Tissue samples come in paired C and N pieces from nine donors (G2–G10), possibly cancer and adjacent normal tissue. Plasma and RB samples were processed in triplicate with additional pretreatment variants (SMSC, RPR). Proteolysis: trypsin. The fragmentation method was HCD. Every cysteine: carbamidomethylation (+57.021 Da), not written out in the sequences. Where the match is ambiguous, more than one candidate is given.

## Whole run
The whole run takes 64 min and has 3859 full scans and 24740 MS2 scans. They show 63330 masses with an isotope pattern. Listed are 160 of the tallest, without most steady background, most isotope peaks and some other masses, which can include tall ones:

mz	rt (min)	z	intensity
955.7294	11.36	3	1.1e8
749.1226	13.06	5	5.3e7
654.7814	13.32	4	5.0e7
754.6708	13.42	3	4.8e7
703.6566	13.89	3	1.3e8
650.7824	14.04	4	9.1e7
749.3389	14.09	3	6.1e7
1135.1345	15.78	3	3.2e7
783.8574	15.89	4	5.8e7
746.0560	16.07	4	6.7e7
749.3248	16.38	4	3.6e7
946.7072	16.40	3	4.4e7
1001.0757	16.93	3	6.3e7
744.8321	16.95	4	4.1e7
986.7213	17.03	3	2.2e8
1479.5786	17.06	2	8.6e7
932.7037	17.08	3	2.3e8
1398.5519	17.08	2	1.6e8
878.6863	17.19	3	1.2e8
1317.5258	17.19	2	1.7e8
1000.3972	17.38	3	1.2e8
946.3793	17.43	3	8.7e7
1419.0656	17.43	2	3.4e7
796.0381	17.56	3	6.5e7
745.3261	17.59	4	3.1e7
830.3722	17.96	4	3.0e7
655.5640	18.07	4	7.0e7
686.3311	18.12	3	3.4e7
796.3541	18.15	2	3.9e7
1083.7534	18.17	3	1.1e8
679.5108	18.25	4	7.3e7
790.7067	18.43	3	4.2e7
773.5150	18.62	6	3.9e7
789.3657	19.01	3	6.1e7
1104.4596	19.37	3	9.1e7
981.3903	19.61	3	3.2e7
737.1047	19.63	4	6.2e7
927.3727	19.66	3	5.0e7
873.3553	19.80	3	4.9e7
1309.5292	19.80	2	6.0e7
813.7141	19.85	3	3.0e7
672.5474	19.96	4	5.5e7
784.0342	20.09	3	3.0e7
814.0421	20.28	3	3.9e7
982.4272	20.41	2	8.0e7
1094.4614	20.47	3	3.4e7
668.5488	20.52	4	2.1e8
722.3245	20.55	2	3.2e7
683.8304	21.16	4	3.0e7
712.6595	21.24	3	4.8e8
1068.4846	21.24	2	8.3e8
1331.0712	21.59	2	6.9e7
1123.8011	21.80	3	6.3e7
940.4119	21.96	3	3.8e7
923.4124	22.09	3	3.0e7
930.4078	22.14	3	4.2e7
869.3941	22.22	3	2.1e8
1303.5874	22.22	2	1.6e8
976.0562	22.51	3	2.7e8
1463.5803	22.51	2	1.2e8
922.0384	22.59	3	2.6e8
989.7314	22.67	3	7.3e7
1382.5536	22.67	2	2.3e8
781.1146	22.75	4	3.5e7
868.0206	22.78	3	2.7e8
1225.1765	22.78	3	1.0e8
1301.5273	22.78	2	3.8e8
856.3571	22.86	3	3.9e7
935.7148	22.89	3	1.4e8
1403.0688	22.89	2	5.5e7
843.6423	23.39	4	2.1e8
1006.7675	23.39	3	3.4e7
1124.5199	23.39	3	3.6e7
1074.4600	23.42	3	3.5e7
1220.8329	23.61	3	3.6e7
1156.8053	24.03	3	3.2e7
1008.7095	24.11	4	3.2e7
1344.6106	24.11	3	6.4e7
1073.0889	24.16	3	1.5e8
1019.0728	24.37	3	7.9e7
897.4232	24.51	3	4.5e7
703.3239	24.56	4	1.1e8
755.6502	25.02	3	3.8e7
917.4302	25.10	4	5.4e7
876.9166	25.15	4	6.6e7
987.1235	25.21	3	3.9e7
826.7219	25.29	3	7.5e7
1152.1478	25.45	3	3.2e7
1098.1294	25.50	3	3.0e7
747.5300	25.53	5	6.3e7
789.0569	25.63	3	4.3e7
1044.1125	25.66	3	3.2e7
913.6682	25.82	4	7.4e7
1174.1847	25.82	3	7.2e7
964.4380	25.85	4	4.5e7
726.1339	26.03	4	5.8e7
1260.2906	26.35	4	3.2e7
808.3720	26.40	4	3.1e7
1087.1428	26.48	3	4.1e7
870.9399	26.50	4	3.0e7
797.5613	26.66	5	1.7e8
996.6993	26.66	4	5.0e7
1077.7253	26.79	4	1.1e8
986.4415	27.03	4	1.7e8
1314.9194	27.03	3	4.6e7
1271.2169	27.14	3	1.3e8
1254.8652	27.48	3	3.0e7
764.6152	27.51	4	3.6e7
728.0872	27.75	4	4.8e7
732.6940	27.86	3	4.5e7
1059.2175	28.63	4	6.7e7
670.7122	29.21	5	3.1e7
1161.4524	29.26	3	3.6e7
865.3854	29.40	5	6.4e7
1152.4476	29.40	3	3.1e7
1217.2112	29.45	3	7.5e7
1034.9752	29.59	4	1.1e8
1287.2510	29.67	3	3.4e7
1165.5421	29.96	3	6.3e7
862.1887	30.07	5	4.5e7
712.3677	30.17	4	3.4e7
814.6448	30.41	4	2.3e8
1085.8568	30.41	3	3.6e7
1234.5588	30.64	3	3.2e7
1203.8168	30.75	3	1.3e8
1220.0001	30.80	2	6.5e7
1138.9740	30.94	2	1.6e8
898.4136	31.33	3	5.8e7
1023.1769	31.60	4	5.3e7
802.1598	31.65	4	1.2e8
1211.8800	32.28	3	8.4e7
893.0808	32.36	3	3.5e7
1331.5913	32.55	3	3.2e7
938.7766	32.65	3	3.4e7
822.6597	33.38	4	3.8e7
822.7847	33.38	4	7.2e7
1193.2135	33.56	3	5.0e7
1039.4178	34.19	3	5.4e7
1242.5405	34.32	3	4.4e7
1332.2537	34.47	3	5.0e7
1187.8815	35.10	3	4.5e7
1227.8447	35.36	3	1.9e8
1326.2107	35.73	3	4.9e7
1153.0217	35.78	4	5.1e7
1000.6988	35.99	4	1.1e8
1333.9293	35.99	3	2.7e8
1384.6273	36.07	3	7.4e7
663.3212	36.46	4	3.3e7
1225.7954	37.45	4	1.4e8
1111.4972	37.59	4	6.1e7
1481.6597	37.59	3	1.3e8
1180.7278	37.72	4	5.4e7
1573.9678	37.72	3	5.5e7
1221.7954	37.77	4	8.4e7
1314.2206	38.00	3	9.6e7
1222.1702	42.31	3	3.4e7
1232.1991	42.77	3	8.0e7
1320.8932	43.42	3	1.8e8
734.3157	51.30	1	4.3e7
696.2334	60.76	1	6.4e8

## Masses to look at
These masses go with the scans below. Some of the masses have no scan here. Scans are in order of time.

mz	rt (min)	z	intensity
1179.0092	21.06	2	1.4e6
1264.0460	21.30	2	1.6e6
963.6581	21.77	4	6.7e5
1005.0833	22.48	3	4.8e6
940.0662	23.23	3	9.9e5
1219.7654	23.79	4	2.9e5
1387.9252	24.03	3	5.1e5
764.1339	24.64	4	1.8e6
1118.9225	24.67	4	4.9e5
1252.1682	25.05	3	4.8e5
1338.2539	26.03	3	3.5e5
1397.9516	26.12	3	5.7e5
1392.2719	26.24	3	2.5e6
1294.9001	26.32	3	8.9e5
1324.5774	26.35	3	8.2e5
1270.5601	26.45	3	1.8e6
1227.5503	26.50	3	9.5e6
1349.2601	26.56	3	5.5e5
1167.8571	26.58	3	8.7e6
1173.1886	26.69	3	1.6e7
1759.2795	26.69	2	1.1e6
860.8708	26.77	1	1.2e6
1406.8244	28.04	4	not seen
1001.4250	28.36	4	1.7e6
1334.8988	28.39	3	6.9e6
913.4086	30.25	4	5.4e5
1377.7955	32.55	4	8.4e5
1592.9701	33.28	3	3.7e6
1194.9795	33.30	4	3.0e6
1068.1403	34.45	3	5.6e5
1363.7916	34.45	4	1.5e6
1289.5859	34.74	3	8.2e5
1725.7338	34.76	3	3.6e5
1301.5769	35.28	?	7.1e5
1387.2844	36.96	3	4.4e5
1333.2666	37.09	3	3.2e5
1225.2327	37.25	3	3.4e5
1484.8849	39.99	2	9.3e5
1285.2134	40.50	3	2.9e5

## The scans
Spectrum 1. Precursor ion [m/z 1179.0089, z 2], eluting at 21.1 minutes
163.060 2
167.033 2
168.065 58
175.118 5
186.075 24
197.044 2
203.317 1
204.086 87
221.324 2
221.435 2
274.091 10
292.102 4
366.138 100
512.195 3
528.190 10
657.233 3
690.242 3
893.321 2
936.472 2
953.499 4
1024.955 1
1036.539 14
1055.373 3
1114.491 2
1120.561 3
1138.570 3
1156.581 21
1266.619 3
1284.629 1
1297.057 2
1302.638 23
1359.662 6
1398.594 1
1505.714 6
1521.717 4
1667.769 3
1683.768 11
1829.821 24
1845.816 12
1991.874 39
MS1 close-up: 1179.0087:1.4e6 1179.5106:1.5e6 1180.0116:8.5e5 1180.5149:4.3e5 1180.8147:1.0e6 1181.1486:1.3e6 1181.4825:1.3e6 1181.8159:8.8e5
Fragment annotation: nothing assigned
Peptide: no peptide assigned

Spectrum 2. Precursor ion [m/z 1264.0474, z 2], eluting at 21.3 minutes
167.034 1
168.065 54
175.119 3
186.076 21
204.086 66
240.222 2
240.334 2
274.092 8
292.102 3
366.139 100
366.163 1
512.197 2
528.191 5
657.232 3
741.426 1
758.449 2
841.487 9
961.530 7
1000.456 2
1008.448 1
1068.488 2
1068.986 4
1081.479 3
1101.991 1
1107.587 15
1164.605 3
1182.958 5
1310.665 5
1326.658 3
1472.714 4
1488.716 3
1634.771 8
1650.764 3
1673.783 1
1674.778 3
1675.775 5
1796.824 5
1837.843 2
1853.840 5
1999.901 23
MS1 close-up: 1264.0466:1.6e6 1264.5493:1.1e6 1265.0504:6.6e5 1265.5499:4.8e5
Fragment annotation: nothing assigned
Peptide: unknown

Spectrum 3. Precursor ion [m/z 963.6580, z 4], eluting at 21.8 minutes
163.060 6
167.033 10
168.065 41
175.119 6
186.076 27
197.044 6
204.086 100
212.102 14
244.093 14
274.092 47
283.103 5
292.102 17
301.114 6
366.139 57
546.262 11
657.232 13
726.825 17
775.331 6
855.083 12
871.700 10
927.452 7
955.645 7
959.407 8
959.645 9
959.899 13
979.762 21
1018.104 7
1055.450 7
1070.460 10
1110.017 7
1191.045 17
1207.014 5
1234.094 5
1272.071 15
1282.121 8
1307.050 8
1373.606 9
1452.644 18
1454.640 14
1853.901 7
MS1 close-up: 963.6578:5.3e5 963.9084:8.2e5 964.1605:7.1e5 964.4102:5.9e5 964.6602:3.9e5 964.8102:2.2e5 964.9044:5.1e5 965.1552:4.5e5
Fragment annotation: 175.119 -> y1 +R, 546.262 -> y4 +NQE, 775.331 -> y6 +ND, 1070.460 -> y9 +GTH, 1452.644 -> y13, 726.825 -> y13++, 1307.050 -> y23++, 871.700 -> y23+++, 979.762 -> y26+++ +PNI, 1018.104 -> y27+++ +D, 244.093 -> b2 +DQ, 301.114 -> b3 +G, 283.103 -> b3-H2O, 959.407 -> p-NH3++++
Peptide: DQGNQEQDPNISNGEEEEEKEPGEVGTHNDNQER
Est. probability: 90%
Other candidates: none

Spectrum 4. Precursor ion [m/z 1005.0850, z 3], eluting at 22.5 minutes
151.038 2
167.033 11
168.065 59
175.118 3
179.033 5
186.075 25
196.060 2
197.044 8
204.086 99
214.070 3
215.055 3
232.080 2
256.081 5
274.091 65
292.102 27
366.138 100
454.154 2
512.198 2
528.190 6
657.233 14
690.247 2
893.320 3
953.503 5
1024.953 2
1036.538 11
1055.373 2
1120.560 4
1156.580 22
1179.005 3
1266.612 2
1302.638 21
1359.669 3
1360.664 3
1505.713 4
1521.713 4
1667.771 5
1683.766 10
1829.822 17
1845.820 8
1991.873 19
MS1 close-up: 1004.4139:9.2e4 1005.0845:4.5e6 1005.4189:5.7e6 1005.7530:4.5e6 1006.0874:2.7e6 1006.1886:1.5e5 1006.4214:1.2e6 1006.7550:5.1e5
Fragment annotation: nothing assigned
Peptide: unknown

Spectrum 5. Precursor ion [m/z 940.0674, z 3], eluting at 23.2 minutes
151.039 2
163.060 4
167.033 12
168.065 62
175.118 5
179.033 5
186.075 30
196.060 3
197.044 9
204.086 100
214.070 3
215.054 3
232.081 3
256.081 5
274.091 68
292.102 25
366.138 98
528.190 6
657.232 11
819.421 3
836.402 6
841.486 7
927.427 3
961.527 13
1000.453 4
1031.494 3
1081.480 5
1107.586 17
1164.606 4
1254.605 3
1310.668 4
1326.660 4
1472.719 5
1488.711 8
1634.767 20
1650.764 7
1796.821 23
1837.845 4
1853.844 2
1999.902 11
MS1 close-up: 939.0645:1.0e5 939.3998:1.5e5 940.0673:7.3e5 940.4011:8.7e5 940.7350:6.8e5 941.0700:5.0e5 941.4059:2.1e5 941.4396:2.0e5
Fragment annotation: nothing assigned
Peptide: unknown

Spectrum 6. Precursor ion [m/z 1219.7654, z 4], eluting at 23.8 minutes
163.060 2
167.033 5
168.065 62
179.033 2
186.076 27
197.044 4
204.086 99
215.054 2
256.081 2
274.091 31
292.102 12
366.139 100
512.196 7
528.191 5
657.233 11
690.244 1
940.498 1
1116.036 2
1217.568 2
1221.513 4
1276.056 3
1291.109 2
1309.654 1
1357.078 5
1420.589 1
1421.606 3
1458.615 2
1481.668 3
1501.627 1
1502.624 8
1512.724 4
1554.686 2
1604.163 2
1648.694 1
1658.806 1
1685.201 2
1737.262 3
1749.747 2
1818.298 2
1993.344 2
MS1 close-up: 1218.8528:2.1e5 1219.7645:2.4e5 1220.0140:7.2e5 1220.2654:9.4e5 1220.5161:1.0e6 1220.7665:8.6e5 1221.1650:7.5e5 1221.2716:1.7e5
Fragment annotation: nothing assigned
Peptide: unidentified

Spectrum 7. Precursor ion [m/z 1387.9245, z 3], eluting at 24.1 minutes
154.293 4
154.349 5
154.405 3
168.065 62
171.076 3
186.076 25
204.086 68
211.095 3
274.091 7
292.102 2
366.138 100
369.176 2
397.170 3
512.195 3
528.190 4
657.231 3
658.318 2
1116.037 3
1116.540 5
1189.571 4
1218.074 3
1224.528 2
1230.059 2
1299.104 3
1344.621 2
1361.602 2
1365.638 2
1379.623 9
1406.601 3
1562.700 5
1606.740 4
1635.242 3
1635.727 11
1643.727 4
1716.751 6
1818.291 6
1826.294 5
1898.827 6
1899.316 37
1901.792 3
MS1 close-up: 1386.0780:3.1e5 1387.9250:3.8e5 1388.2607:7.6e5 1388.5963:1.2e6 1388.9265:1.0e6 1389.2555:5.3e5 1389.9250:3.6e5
Fragment annotation: nothing assigned
Peptide: no peptide assigned

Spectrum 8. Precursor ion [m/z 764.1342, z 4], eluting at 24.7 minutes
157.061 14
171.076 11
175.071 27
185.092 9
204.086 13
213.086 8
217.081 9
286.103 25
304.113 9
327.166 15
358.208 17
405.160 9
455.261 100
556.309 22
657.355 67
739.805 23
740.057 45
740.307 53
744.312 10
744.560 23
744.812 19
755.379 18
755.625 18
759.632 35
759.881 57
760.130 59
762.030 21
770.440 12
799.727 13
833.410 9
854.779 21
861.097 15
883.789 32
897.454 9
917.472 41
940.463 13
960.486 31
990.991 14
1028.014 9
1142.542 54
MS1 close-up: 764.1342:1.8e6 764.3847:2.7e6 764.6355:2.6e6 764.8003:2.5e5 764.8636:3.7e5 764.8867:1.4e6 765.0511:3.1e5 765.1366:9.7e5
Fragment annotation: 358.208 -> y3 +PNK, 455.261 -> y4 +P, 556.309 -> y5 +T, 657.355 -> y6 +T, 770.440 -> y7 +I, 854.779 -> y25+++, 883.789 -> y26+++ +S, 917.472 -> y27+++ +T, 960.486 -> y28+++ +E, 175.071 -> b2 +SS, 304.113 -> b3 +E, 405.160 -> b4 +T, 1028.014 -> b21++, 1142.542 -> b23++ +ND, 762.030 -> b23+++, 799.727 -> b24+++ +I, 833.410 -> b25+++ +T, 157.061 -> b2-H2O, 286.103 -> b3-H2O, 940.463 -> b19-NH3++, 990.991 -> b20-NH3++, 759.632 -> p-H2O++++, 759.881 -> p-NH3++++, 217.081 -> internal SE, 760.130 -> p-NH3++++ iso1
Peptide: SSETSGIARPEEGRPVVSGTGNDITTPPNK
Est. probability: 90%
Other candidates: none

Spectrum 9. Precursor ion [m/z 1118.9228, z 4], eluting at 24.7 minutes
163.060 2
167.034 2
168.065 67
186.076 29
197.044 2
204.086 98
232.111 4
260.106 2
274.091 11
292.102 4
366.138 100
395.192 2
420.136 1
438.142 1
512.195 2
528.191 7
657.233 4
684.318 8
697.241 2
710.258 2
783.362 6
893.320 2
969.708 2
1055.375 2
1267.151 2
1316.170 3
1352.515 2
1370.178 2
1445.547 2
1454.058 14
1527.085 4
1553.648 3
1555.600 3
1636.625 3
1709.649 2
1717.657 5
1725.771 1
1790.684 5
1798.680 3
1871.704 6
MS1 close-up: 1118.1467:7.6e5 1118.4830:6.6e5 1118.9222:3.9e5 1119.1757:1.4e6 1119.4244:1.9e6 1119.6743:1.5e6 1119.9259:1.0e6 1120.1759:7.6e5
Fragment annotation: nothing assigned
Peptide: unknown

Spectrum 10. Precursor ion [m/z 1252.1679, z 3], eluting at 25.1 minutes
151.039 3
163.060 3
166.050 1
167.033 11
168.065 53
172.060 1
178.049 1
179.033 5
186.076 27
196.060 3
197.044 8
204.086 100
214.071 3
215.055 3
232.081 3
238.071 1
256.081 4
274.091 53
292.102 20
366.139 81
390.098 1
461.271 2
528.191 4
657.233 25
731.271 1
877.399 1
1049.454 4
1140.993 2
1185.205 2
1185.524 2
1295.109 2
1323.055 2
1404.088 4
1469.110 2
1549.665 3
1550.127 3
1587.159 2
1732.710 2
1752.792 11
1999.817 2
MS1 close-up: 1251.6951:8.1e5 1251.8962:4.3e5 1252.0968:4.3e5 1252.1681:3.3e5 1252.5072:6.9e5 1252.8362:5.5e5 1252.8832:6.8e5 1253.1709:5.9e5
Fragment annotation: nothing assigned
Peptide: no confident match

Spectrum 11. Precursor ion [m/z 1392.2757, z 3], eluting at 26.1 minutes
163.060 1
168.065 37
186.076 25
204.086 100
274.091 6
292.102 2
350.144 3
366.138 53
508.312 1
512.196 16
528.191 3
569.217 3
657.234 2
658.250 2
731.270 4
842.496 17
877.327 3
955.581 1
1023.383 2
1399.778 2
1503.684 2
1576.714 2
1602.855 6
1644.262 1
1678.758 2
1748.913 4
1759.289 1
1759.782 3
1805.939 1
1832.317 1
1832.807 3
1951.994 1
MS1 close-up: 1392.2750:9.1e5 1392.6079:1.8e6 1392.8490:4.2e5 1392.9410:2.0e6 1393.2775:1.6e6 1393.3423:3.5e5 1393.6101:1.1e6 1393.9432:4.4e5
Fragment annotation: nothing assigned
Peptide: none found

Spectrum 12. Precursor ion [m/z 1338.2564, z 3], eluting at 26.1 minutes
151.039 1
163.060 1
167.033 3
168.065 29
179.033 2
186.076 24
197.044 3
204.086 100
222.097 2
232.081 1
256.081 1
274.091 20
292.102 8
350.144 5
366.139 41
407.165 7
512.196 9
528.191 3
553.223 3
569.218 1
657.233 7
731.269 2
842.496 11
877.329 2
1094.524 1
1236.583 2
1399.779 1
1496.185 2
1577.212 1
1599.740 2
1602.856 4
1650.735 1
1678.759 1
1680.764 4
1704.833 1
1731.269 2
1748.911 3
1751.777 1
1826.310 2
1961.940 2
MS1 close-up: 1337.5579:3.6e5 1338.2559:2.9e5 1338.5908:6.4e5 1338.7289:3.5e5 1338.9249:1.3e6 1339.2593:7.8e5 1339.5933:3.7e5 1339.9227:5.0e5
Fragment annotation: nothing assigned
Peptide: unassigned

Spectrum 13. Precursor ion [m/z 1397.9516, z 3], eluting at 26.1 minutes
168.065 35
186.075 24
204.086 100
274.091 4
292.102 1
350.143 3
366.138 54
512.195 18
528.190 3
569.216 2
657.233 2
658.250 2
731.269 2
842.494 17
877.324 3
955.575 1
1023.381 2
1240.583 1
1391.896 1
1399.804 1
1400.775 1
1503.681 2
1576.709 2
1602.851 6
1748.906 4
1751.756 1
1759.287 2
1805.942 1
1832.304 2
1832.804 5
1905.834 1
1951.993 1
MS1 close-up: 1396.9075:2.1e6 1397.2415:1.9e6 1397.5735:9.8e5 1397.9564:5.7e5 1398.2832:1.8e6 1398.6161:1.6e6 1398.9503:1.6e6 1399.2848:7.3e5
Fragment annotation: nothing assigned
Peptide: no reliable match

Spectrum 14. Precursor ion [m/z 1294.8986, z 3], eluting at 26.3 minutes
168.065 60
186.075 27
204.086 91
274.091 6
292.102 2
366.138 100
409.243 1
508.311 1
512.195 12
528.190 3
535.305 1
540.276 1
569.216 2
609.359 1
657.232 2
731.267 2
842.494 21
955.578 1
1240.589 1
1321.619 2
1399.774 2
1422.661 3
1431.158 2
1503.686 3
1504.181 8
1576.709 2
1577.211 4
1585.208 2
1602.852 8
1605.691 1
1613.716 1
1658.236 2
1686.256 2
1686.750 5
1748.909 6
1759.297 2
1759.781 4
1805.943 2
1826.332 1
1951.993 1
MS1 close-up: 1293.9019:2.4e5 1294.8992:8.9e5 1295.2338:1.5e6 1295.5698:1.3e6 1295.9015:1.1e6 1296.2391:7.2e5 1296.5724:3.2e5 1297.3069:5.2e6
Fragment annotation: 535.305 -> y5, 842.494 -> y8 +PPI, 955.578 -> y9 +L, 540.276 -> b6-H2O, 168.065 -> ox HexNAc-2H2O, 186.075 -> ox HexNAc-H2O, 204.086 -> ox HexNAc, 366.138 -> ox HexHexNAc, 512.195 -> ox HexHexNAcFuc, 528.190 -> ox Hex2HexNAc, 1399.774 -> Y0, 1602.852 -> Y1, 1748.909 -> Y1+Fuc, 1805.943 -> Y2, 1951.993 -> Y2+Fuc, 409.243 -> internal TLPP, 508.311 -> internal PPITV, 609.359 -> internal PPITVT
Peptide: ASNATLPPITVTSK carrying about 2483 Da of N-glycan of unsettled composition
Est. probability: 90%
Other candidates: none

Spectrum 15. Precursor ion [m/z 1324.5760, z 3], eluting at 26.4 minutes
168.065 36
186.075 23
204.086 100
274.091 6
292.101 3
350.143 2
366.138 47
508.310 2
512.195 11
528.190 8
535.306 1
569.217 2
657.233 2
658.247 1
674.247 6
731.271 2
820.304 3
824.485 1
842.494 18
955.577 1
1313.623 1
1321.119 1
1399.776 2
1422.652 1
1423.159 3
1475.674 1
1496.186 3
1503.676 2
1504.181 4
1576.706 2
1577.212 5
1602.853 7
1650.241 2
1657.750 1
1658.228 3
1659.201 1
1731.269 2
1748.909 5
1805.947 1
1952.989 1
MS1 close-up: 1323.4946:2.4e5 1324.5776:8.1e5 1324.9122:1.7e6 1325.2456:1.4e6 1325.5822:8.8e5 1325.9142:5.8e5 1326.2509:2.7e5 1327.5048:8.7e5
Fragment annotation: 535.306 -> y5, 842.494 -> y8 +PPI, 955.577 -> y9 +L, 824.485 -> y8-H2O, 168.065 -> ox HexNAc-2H2O, 186.075 -> ox HexNAc-H2O, 204.086 -> ox HexNAc, 274.091 -> ox NeuAc-H2O, 292.101 -> ox NeuAc, 366.138 -> ox HexHexNAc, 512.195 -> ox HexHexNAcFuc, 528.190 -> ox Hex2HexNAc, 657.233 -> ox HexHexNAcNeuAc, 1399.776 -> Y0, 1602.853 -> Y1, 1748.909 -> Y1+Fuc, 1805.947 -> Y2, 508.310 -> internal PPITV
Peptide: ASNATLPPITVTSK, glycosylated (about 2571 Da of glycan, composition uncertain), taking the precursor as the M+1 isotope peak
Est. probability: 90%
Other candidates: none

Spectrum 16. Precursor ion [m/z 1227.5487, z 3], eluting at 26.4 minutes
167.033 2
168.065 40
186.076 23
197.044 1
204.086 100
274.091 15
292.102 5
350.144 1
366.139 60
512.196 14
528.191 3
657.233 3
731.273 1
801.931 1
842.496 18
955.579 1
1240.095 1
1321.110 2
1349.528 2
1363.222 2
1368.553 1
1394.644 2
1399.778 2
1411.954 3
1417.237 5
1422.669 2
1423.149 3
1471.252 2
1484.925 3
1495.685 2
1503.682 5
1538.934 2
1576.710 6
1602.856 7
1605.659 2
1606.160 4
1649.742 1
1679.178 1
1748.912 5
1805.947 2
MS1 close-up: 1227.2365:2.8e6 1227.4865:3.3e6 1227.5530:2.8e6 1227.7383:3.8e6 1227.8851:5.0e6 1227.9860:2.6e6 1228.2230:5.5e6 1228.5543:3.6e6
Fragment annotation: nothing assigned
Peptide: no reliable match

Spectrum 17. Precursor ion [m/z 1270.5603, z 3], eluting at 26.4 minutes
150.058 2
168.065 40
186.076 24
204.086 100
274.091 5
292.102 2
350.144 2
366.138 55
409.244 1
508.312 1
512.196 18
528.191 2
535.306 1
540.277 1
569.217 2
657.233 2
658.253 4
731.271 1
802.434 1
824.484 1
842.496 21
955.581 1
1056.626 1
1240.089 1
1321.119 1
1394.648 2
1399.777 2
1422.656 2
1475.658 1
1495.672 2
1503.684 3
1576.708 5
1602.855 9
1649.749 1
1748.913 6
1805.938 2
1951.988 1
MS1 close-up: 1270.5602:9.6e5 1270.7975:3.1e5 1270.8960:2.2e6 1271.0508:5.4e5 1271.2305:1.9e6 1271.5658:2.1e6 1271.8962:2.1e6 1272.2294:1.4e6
Fragment annotation: 535.306 -> y5, 842.496 -> y8 +PPI, 955.581 -> y9 +L, 1056.626 -> y10 +T, 824.484 -> y8-H2O, 540.277 -> b6-H2O, 168.065 -> ox HexNAc-2H2O, 186.076 -> ox HexNAc-H2O, 204.086 -> ox HexNAc, 274.091 -> ox NeuAc-H2O, 292.102 -> ox NeuAc, 366.138 -> ox HexHexNAc, 512.196 -> ox HexHexNAcFuc, 528.191 -> ox Hex2HexNAc, 657.233 -> ox HexHexNAcNeuAc, 1399.777 -> Y0, 1602.855 -> Y1, 1748.913 -> Y1+Fuc, 1805.938 -> Y2, 1951.988 -> Y2+Fuc, 409.244 -> internal TLPP, 508.312 -> internal PPITV
Peptide: ASNATLPPITVTSK, glycosylated (about 2409 Da of glycan, composition uncertain), taking the precursor as the M+1 isotope peak
Est. probability: 90%
Other candidates: none

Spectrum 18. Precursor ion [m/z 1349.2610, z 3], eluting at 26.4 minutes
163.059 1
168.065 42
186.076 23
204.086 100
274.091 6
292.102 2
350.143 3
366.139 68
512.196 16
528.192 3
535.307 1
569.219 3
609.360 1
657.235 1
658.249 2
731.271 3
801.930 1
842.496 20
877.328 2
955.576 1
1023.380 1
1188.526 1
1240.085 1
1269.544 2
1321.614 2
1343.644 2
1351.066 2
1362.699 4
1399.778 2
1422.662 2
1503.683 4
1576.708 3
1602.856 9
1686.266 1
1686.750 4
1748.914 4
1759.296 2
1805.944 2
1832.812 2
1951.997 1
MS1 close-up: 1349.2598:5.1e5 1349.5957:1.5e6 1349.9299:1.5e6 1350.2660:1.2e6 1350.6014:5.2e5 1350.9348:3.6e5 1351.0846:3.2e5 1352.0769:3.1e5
Fragment annotation: 535.307 -> y5, 842.496 -> y8 +PPI, 955.576 -> y9 +L, 168.065 -> ox HexNAc-2H2O, 186.076 -> ox HexNAc-H2O, 204.086 -> ox HexNAc, 366.139 -> ox HexHexNAc, 512.196 -> ox HexHexNAcFuc, 528.192 -> ox Hex2HexNAc, 801.930 -> Y1++, 1399.778 -> Y0, 1602.856 -> Y1, 1748.914 -> Y1+Fuc, 1805.944 -> Y2, 1951.997 -> Y2+Fuc, 609.360 -> internal PPITVT
Peptide: ASNATLPPITVTSK, glycosylated (about 2645 Da of glycan, composition uncertain), taking the precursor as the M+1 isotope peak
Est. probability: 90%
Other candidates: none

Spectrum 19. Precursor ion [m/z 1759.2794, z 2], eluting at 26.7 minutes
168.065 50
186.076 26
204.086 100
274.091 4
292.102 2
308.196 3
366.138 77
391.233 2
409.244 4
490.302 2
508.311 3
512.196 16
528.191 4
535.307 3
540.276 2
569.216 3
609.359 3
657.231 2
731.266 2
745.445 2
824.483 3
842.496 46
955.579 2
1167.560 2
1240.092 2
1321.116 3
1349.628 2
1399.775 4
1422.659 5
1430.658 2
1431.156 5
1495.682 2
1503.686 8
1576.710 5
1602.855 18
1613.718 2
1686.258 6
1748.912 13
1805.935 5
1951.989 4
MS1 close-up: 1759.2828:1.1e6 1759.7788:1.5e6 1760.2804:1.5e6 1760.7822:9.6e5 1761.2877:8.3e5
Fragment annotation: 535.307 -> y5, 745.445 -> y7 +PI, 842.496 -> y8 +P, 955.579 -> y9 +L, 824.483 -> y8-H2O, 540.276 -> b6-H2O, 168.065 -> ox HexNAc-2H2O, 186.076 -> ox HexNAc-H2O, 204.086 -> ox HexNAc, 366.138 -> ox HexHexNAc, 512.196 -> ox HexHexNAcFuc, 528.191 -> ox Hex2HexNAc, 1399.775 -> Y0, 1602.855 -> Y1, 1748.912 -> Y1+Fuc, 1805.935 -> Y2, 1951.989 -> Y2+Fuc, 308.196 -> internal LPP, 409.244 -> internal TLPP, 508.311 -> internal PPITV, 609.359 -> internal PPITVT
Peptide: ASNATLPPITVTSK with an N-glycan of about 2118 Da, composition not settled
Est. probability: 90%
Other candidates: none

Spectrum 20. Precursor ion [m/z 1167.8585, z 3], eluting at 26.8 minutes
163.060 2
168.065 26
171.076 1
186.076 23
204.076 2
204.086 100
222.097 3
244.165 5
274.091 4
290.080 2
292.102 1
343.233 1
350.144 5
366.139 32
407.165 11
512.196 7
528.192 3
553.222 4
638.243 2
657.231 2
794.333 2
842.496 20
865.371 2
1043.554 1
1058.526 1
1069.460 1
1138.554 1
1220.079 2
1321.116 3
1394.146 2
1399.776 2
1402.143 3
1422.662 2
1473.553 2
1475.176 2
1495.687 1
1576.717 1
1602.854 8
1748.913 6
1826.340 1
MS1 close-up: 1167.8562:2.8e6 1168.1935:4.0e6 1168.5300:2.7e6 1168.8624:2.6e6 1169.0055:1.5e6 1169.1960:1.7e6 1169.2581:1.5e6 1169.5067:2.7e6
Fragment annotation: nothing assigned
Peptide: not identified

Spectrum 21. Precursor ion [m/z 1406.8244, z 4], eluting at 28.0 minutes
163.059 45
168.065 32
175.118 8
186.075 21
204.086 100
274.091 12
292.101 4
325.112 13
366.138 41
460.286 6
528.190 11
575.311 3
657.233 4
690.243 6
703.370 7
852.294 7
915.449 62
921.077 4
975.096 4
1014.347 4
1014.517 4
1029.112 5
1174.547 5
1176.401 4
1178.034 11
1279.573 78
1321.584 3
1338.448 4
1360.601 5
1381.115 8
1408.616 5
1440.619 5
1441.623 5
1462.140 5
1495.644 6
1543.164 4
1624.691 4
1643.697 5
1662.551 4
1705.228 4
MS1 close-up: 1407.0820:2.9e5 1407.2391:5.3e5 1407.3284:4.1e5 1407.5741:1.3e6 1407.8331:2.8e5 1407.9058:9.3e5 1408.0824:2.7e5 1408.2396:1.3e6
Fragment annotation: 175.118 -> y1 +R, 460.286 -> y4 +TAI, 575.311 -> y5 +D, 703.370 -> y6 +Q, 915.449 -> y8 +PD, 1014.517 -> y9 +V, 1174.547 -> y10 +C, 1321.584 -> y11 +M(+15.99), 1408.616 -> y12 +S, 1495.644 -> y13 +S, 1440.619 -> b13, 168.065 -> ox HexNAc-2H2O, 186.075 -> ox HexNAc-H2O, 204.086 -> ox HexNAc, 274.091 -> ox NeuAc-H2O, 292.101 -> ox NeuAc, 366.138 -> ox HexHexNAc, 528.190 -> ox Hex2HexNAc, 657.233 -> ox HexHexNAcNeuAc, 921.077 -> Y2+++, 975.096 -> Y3+++, 1029.112 -> Y4+++, 1178.034 -> Y0++, 1279.573 -> Y1++, 1381.115 -> Y2++, 1462.140 -> Y3++, 1543.164 -> Y4++, 1441.623 -> b13 iso1
Peptide: GLTFQQNASSM(+15.99)CVPDQDTAIR carrying about 3268 Da of N-glycan of unsettled composition, taking the precursor as the M+1 isotope peak
Est. probability: 90%
Other candidates: none

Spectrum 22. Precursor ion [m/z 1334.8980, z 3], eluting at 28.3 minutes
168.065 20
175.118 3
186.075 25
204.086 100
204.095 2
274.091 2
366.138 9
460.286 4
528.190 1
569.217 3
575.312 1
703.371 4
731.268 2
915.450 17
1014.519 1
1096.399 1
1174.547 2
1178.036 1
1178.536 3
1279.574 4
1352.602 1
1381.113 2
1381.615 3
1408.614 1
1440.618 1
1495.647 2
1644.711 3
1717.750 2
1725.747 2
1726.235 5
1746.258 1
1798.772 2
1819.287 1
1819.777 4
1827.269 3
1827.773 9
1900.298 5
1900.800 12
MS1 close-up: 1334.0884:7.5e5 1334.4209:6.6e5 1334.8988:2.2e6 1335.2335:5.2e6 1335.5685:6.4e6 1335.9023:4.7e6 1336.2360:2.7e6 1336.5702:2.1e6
Fragment annotation: 175.118 -> y1 +R, 460.286 -> y4 +TAI, 575.312 -> y5 +D, 703.371 -> y6 +Q, 915.450 -> y8 +PD, 1014.519 -> y9 +V, 1174.547 -> y10 +C, 1408.614 -> y12 +SM(+15.99), 1495.647 -> y13 +S, 1440.618 -> b13, 168.065 -> ox HexNAc-2H2O, 186.075 -> ox HexNAc-H2O, 204.086 -> ox HexNAc, 366.138 -> ox HexHexNAc, 528.190 -> ox Hex2HexNAc, 1178.036 -> Y0++, 1279.574 -> Y1++, 1352.602 -> Y1+Fuc++, 1381.113 -> Y2++, 1178.536 -> Y0++ iso1, 1381.615 -> Y2++ iso1
Peptide: GLTFQQN(+1647.61)ASSM(+15.99)CVPDQDTAIR
Est. probability: 90%
Other candidates: none

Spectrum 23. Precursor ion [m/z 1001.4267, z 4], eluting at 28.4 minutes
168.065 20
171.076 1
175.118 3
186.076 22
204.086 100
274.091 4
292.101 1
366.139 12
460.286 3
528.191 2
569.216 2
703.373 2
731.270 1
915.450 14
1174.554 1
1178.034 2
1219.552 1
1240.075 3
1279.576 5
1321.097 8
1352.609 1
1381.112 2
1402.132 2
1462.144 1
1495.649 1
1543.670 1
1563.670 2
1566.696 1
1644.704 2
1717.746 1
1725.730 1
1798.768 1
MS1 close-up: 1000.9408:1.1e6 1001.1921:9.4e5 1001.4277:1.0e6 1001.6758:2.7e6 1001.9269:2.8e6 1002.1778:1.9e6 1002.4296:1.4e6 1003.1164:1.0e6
Fragment annotation: 175.118 -> y1 +R, 460.286 -> y4 +TAI, 703.373 -> y6 +QD, 915.450 -> y8 +PD, 1174.554 -> y10 +CV, 1495.649 -> y13 +SSM(+15.99), 1566.696 -> y14 +A, 168.065 -> ox HexNAc-2H2O, 186.076 -> ox HexNAc-H2O, 204.086 -> ox HexNAc, 366.139 -> ox HexHexNAc, 528.191 -> ox Hex2HexNAc, 1178.034 -> Y0++, 1279.576 -> Y1++, 1352.609 -> Y1+Fuc++, 1381.112 -> Y2++, 1462.144 -> Y3++
Peptide: GLTFQQNASSM(+15.99)CVPDQDTAIR plus an N-glycan near 1648 Da; its composition is open
Est. probability: 90%
Other candidates: none

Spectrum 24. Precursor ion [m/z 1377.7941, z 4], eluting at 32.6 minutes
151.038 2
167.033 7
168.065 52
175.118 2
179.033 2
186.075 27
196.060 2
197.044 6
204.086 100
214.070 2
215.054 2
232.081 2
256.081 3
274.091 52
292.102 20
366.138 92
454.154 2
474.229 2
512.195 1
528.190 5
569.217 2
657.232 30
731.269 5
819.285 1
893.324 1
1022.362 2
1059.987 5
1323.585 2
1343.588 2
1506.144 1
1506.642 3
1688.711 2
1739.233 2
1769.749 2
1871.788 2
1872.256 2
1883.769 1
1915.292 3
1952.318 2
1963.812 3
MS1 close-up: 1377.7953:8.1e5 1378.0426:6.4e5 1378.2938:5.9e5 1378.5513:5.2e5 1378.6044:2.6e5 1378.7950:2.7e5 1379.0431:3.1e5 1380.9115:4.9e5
Fragment annotation: nothing assigned
Peptide: unknown

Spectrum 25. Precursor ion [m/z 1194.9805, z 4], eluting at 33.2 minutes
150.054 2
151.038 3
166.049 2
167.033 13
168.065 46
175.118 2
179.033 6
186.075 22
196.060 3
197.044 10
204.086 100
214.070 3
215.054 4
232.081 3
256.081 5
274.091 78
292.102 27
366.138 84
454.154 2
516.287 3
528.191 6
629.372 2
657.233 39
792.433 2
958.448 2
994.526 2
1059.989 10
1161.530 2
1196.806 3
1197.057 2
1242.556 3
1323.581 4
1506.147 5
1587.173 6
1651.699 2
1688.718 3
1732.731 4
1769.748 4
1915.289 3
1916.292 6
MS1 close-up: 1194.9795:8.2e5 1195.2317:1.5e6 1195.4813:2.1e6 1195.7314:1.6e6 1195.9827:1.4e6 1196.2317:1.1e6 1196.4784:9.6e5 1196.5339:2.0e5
Fragment annotation: 175.118 -> y1 +R, 516.287 -> y4 +NVQ, 629.372 -> y5 +L, 792.433 -> y6 +Y, 994.526 -> y8 +TT, 168.065 -> ox HexNAc-2H2O, 186.075 -> ox HexNAc-H2O, 204.086 -> ox HexNAc, 274.091 -> ox NeuAc-H2O, 292.102 -> ox NeuAc, 366.138 -> ox HexHexNAc, 528.191 -> ox Hex2HexNAc, 657.233 -> ox HexHexNAcNeuAc, 958.448 -> Y0++, 1059.989 -> Y1++, 1161.530 -> Y2++, 1242.556 -> Y3++, 1323.581 -> Y4++
Peptide: QDQCIYN(+2861.00)TTYLNVQR
Est. probability: 90%
Other candidates: none

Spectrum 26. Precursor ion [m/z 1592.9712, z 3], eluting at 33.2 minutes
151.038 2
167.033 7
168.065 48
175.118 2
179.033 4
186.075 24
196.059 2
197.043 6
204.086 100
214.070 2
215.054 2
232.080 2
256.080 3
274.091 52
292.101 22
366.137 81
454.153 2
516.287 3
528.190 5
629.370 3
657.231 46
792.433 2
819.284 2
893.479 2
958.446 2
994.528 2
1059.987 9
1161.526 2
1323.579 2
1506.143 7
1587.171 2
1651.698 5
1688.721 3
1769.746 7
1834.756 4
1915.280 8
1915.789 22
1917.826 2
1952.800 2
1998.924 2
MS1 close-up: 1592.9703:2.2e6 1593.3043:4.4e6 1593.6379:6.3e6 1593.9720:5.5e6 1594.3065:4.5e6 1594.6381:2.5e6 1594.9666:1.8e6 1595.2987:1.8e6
Fragment annotation: 175.118 -> y1 +R, 516.287 -> y4 +NVQ, 629.370 -> y5 +L, 792.433 -> y6 +Y, 893.479 -> y7 +T, 994.528 -> y8 +T, 168.065 -> ox HexNAc-2H2O, 186.075 -> ox HexNAc-H2O, 204.086 -> ox HexNAc, 274.091 -> ox NeuAc-H2O, 292.101 -> ox NeuAc, 366.137 -> ox HexHexNAc, 528.190 -> ox Hex2HexNAc, 657.231 -> ox HexHexNAcNeuAc, 958.446 -> Y0++, 1059.987 -> Y1++, 1161.526 -> Y2++, 1323.579 -> Y4++
Peptide: QDQCIYN(+2861.00)TTYLNVQR
Est. probability: 90%
Other candidates: none

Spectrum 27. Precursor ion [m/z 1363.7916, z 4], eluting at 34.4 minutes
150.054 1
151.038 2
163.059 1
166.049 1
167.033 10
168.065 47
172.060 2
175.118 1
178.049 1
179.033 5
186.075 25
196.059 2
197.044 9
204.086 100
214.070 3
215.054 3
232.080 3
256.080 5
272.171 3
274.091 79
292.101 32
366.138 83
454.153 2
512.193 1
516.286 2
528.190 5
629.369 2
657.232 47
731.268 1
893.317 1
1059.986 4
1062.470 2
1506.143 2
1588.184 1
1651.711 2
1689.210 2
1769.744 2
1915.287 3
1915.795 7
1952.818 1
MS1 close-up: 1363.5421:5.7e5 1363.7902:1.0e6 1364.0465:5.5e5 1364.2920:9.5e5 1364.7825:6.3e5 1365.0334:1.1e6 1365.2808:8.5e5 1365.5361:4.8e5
Fragment annotation: nothing assigned
Peptide: none found

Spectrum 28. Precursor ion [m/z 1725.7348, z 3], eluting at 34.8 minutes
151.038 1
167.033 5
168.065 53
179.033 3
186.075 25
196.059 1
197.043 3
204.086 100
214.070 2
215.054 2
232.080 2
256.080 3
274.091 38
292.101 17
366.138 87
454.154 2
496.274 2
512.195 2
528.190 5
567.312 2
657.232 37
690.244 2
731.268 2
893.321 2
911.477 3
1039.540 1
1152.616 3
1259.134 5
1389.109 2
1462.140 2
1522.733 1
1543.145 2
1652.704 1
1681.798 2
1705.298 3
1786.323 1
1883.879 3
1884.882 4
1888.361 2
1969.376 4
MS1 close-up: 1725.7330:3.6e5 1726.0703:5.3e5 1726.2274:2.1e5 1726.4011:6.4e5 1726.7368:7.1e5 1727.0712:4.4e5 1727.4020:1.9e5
Fragment annotation: 496.274 -> y4, 567.312 -> y5 +A, 911.477 -> y9, 1039.540 -> y10 +Q, 1152.616 -> y11 +L, 168.065 -> ox HexNAc-2H2O, 186.075 -> ox HexNAc-H2O, 204.086 -> ox HexNAc, 274.091 -> ox NeuAc-H2O, 292.101 -> ox NeuAc, 366.138 -> ox HexHexNAc, 528.190 -> ox Hex2HexNAc, 657.232 -> ox HexHexNAcNeuAc, 1259.134 -> Y1++, 1522.733 -> Y4++
Peptide: VTQVYAENGTVLQGSTVASVYK with an N-glycan of about 2861 Da, composition not settled
Est. probability: 90%
Other candidates: none

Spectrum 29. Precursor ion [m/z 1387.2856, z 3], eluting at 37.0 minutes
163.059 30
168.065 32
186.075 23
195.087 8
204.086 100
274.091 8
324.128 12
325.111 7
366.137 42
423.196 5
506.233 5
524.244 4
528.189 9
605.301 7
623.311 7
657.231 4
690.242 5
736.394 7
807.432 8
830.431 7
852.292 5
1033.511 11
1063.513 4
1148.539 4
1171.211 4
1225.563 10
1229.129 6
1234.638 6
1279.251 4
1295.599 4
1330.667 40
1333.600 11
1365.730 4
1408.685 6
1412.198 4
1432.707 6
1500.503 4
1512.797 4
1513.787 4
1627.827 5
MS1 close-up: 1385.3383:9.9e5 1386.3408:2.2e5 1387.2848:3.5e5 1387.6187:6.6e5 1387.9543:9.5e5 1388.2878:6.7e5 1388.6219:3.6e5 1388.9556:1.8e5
Fragment annotation: 830.431 -> y8, 195.087 -> b2 +GH, 324.128 -> b3 +E, 423.196 -> b4 +V, 524.244 -> b5 +T, 623.311 -> b6 +V, 736.394 -> b7 +L, 807.432 -> b8 +A, 1365.730 -> b14, 1512.797 -> b15 +F, 1627.827 -> b16 +D, 506.233 -> b5-H2O, 605.301 -> b6-H2O, 1234.638 -> b13-H2O, 168.065 -> ox HexNAc-2H2O, 186.075 -> ox HexNAc-H2O, 204.086 -> ox HexNAc, 366.137 -> ox HexHexNAc, 528.189 -> ox Hex2HexNAc, 1229.129 -> Y0++, 1330.667 -> Y1++
Peptide: GHEVTVLASSASILFDPNNSSALK plus an N-glycan near 1703 Da; its composition is open
Est. probability: 90%
Other candidates: none

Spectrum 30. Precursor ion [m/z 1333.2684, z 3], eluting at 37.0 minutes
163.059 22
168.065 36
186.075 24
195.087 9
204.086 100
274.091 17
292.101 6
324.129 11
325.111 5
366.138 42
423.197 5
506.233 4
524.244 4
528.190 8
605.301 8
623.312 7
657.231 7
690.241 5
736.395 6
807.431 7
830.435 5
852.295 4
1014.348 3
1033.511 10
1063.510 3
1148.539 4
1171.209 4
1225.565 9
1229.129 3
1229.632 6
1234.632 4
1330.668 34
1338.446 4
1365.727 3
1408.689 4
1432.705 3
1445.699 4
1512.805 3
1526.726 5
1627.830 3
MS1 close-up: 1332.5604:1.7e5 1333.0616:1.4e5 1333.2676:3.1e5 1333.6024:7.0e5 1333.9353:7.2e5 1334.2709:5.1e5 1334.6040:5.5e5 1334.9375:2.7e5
Fragment annotation: 830.435 -> y8, 195.087 -> b2 +GH, 324.129 -> b3 +E, 423.197 -> b4 +V, 524.244 -> b5 +T, 623.312 -> b6 +V, 736.395 -> b7 +L, 807.431 -> b8 +A, 1365.727 -> b14, 1512.805 -> b15 +F, 1627.830 -> b16 +D, 506.233 -> b5-H2O, 605.301 -> b6-H2O, 1234.632 -> b13-H2O, 168.065 -> ox HexNAc-2H2O, 186.075 -> ox HexNAc-H2O, 204.086 -> ox HexNAc, 366.138 -> ox HexHexNAc, 528.190 -> ox Hex2HexNAc, 1229.129 -> Y0++, 1330.668 -> Y1++, 1229.632 -> Y0++ iso1
Peptide: GHEVTVLASSASILFDPNNSSALK plus an N-glycan near 1541 Da; its composition is open
Est. probability: 90%
Other candidates: none

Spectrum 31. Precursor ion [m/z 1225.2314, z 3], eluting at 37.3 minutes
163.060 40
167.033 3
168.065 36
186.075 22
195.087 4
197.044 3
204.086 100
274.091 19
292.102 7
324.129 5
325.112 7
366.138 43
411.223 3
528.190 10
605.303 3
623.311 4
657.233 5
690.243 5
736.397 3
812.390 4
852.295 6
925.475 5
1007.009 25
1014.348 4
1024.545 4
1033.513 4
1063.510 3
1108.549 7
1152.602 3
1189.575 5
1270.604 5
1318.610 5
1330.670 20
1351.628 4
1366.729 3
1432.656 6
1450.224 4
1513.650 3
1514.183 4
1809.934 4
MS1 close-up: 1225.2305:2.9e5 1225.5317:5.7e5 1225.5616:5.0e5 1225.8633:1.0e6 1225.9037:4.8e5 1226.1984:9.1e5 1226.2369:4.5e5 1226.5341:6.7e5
Fragment annotation: nothing assigned
Peptide: unassigned

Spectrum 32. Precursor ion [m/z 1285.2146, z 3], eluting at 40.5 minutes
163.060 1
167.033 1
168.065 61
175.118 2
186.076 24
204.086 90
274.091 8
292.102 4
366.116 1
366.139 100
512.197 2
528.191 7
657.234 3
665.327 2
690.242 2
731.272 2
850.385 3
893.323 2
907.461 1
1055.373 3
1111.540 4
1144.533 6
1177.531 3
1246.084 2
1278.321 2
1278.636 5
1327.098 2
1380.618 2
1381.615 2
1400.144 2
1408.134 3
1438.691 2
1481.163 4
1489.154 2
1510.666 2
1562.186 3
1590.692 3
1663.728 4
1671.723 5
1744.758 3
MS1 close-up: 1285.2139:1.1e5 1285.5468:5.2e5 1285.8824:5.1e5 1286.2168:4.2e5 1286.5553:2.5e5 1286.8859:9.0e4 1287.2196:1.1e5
Fragment annotation: 175.118 -> y1 +R, 665.327 -> b6, 907.461 -> b8 +LE, 1111.540 -> b10 +GF, 1438.691 -> b13 +PTE, 168.065 -> ox HexNAc-2H2O, 186.076 -> ox HexNAc-H2O, 204.086 -> ox HexNAc, 366.139 -> ox HexHexNAc, 512.197 -> ox HexHexNAcFuc, 528.191 -> ox Hex2HexNAc, 1144.533 -> Y1++, 1246.084 -> Y2++, 1327.098 -> Y3++, 1408.134 -> Y4++, 1489.154 -> Y5++
Peptide: LDAFFALEGFPTEPNSSSR, glycosylated (about 1769 Da of glycan, composition uncertain)
Est. probability: 90%
Other candidates: none

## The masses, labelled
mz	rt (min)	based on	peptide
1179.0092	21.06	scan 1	no label
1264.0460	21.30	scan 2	no label
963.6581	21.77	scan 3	DQGNQEQDPNISNGEEEEEKEPGEVGTHNDNQER
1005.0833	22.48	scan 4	no label
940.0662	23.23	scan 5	no label
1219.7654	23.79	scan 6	no label
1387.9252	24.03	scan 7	no label
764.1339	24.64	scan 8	SSETSGIARPEEGRPVVSGTGNDITTPPNK
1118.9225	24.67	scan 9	no label
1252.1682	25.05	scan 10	no label
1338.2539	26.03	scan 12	no label
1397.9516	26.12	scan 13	no label
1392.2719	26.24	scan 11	no label
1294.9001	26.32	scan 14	ASNATLPPITVTSK carrying about 2483 Da of N-glycan of unsettled composition
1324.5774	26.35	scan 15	ASNATLPPITVTSK with an N-glycan of about 2571 Da, composition not settled, taking the precursor as the M+1 isotope peak
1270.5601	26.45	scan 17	ASNATLPPITVTSK, glycosylated (about 2409 Da of glycan, composition uncertain), taking the precursor as the M+1 isotope peak
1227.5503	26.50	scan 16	no label
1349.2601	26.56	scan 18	ASNATLPPITVTSK carrying about 2645 Da of N-glycan of unsettled composition, taking the precursor as the M+1 isotope peak
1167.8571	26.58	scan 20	no label
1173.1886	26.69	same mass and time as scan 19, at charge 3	ASNATLPPITVTSK plus an N-glycan near 2118 Da; its composition is open
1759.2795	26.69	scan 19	ASNATLPPITVTSK with an N-glycan of about 2118 Da, composition not settled
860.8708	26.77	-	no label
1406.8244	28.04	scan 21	GLTFQQNASSM(+15.99)CVPDQDTAIR, glycosylated (about 3268 Da of glycan, composition uncertain), taking the precursor as the M+1 isotope peak
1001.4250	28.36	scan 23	GLTFQQNASSM(+15.99)CVPDQDTAIR carrying about 1648 Da of N-glycan of unsettled composition
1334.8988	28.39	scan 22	GLTFQQN(+1647.61)ASSM(+15.99)CVPDQDTAIR
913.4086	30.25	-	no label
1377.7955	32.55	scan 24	no label
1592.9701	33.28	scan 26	QDQCIYN(+2861.00)TTYLNVQR
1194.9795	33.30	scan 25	QDQCIYN(+2861.00)TTYLNVQR
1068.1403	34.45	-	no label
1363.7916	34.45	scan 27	no label
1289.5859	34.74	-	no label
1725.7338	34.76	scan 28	VTQVYAENGTVLQGSTVASVYK carrying about 2861 Da of N-glycan of unsettled composition
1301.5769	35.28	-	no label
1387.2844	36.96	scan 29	GHEVTVLASSASILFDPNNSSALK plus an N-glycan near 1703 Da; its composition is open
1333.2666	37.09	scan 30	GHEVTVLASSASILFDPNNSSALK carrying about 1541 Da of N-glycan of unsettled composition
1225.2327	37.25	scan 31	no label
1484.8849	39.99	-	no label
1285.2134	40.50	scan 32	LDAFFALEGFPTEPNSSSR plus an N-glycan near 1769 Da; its composition is open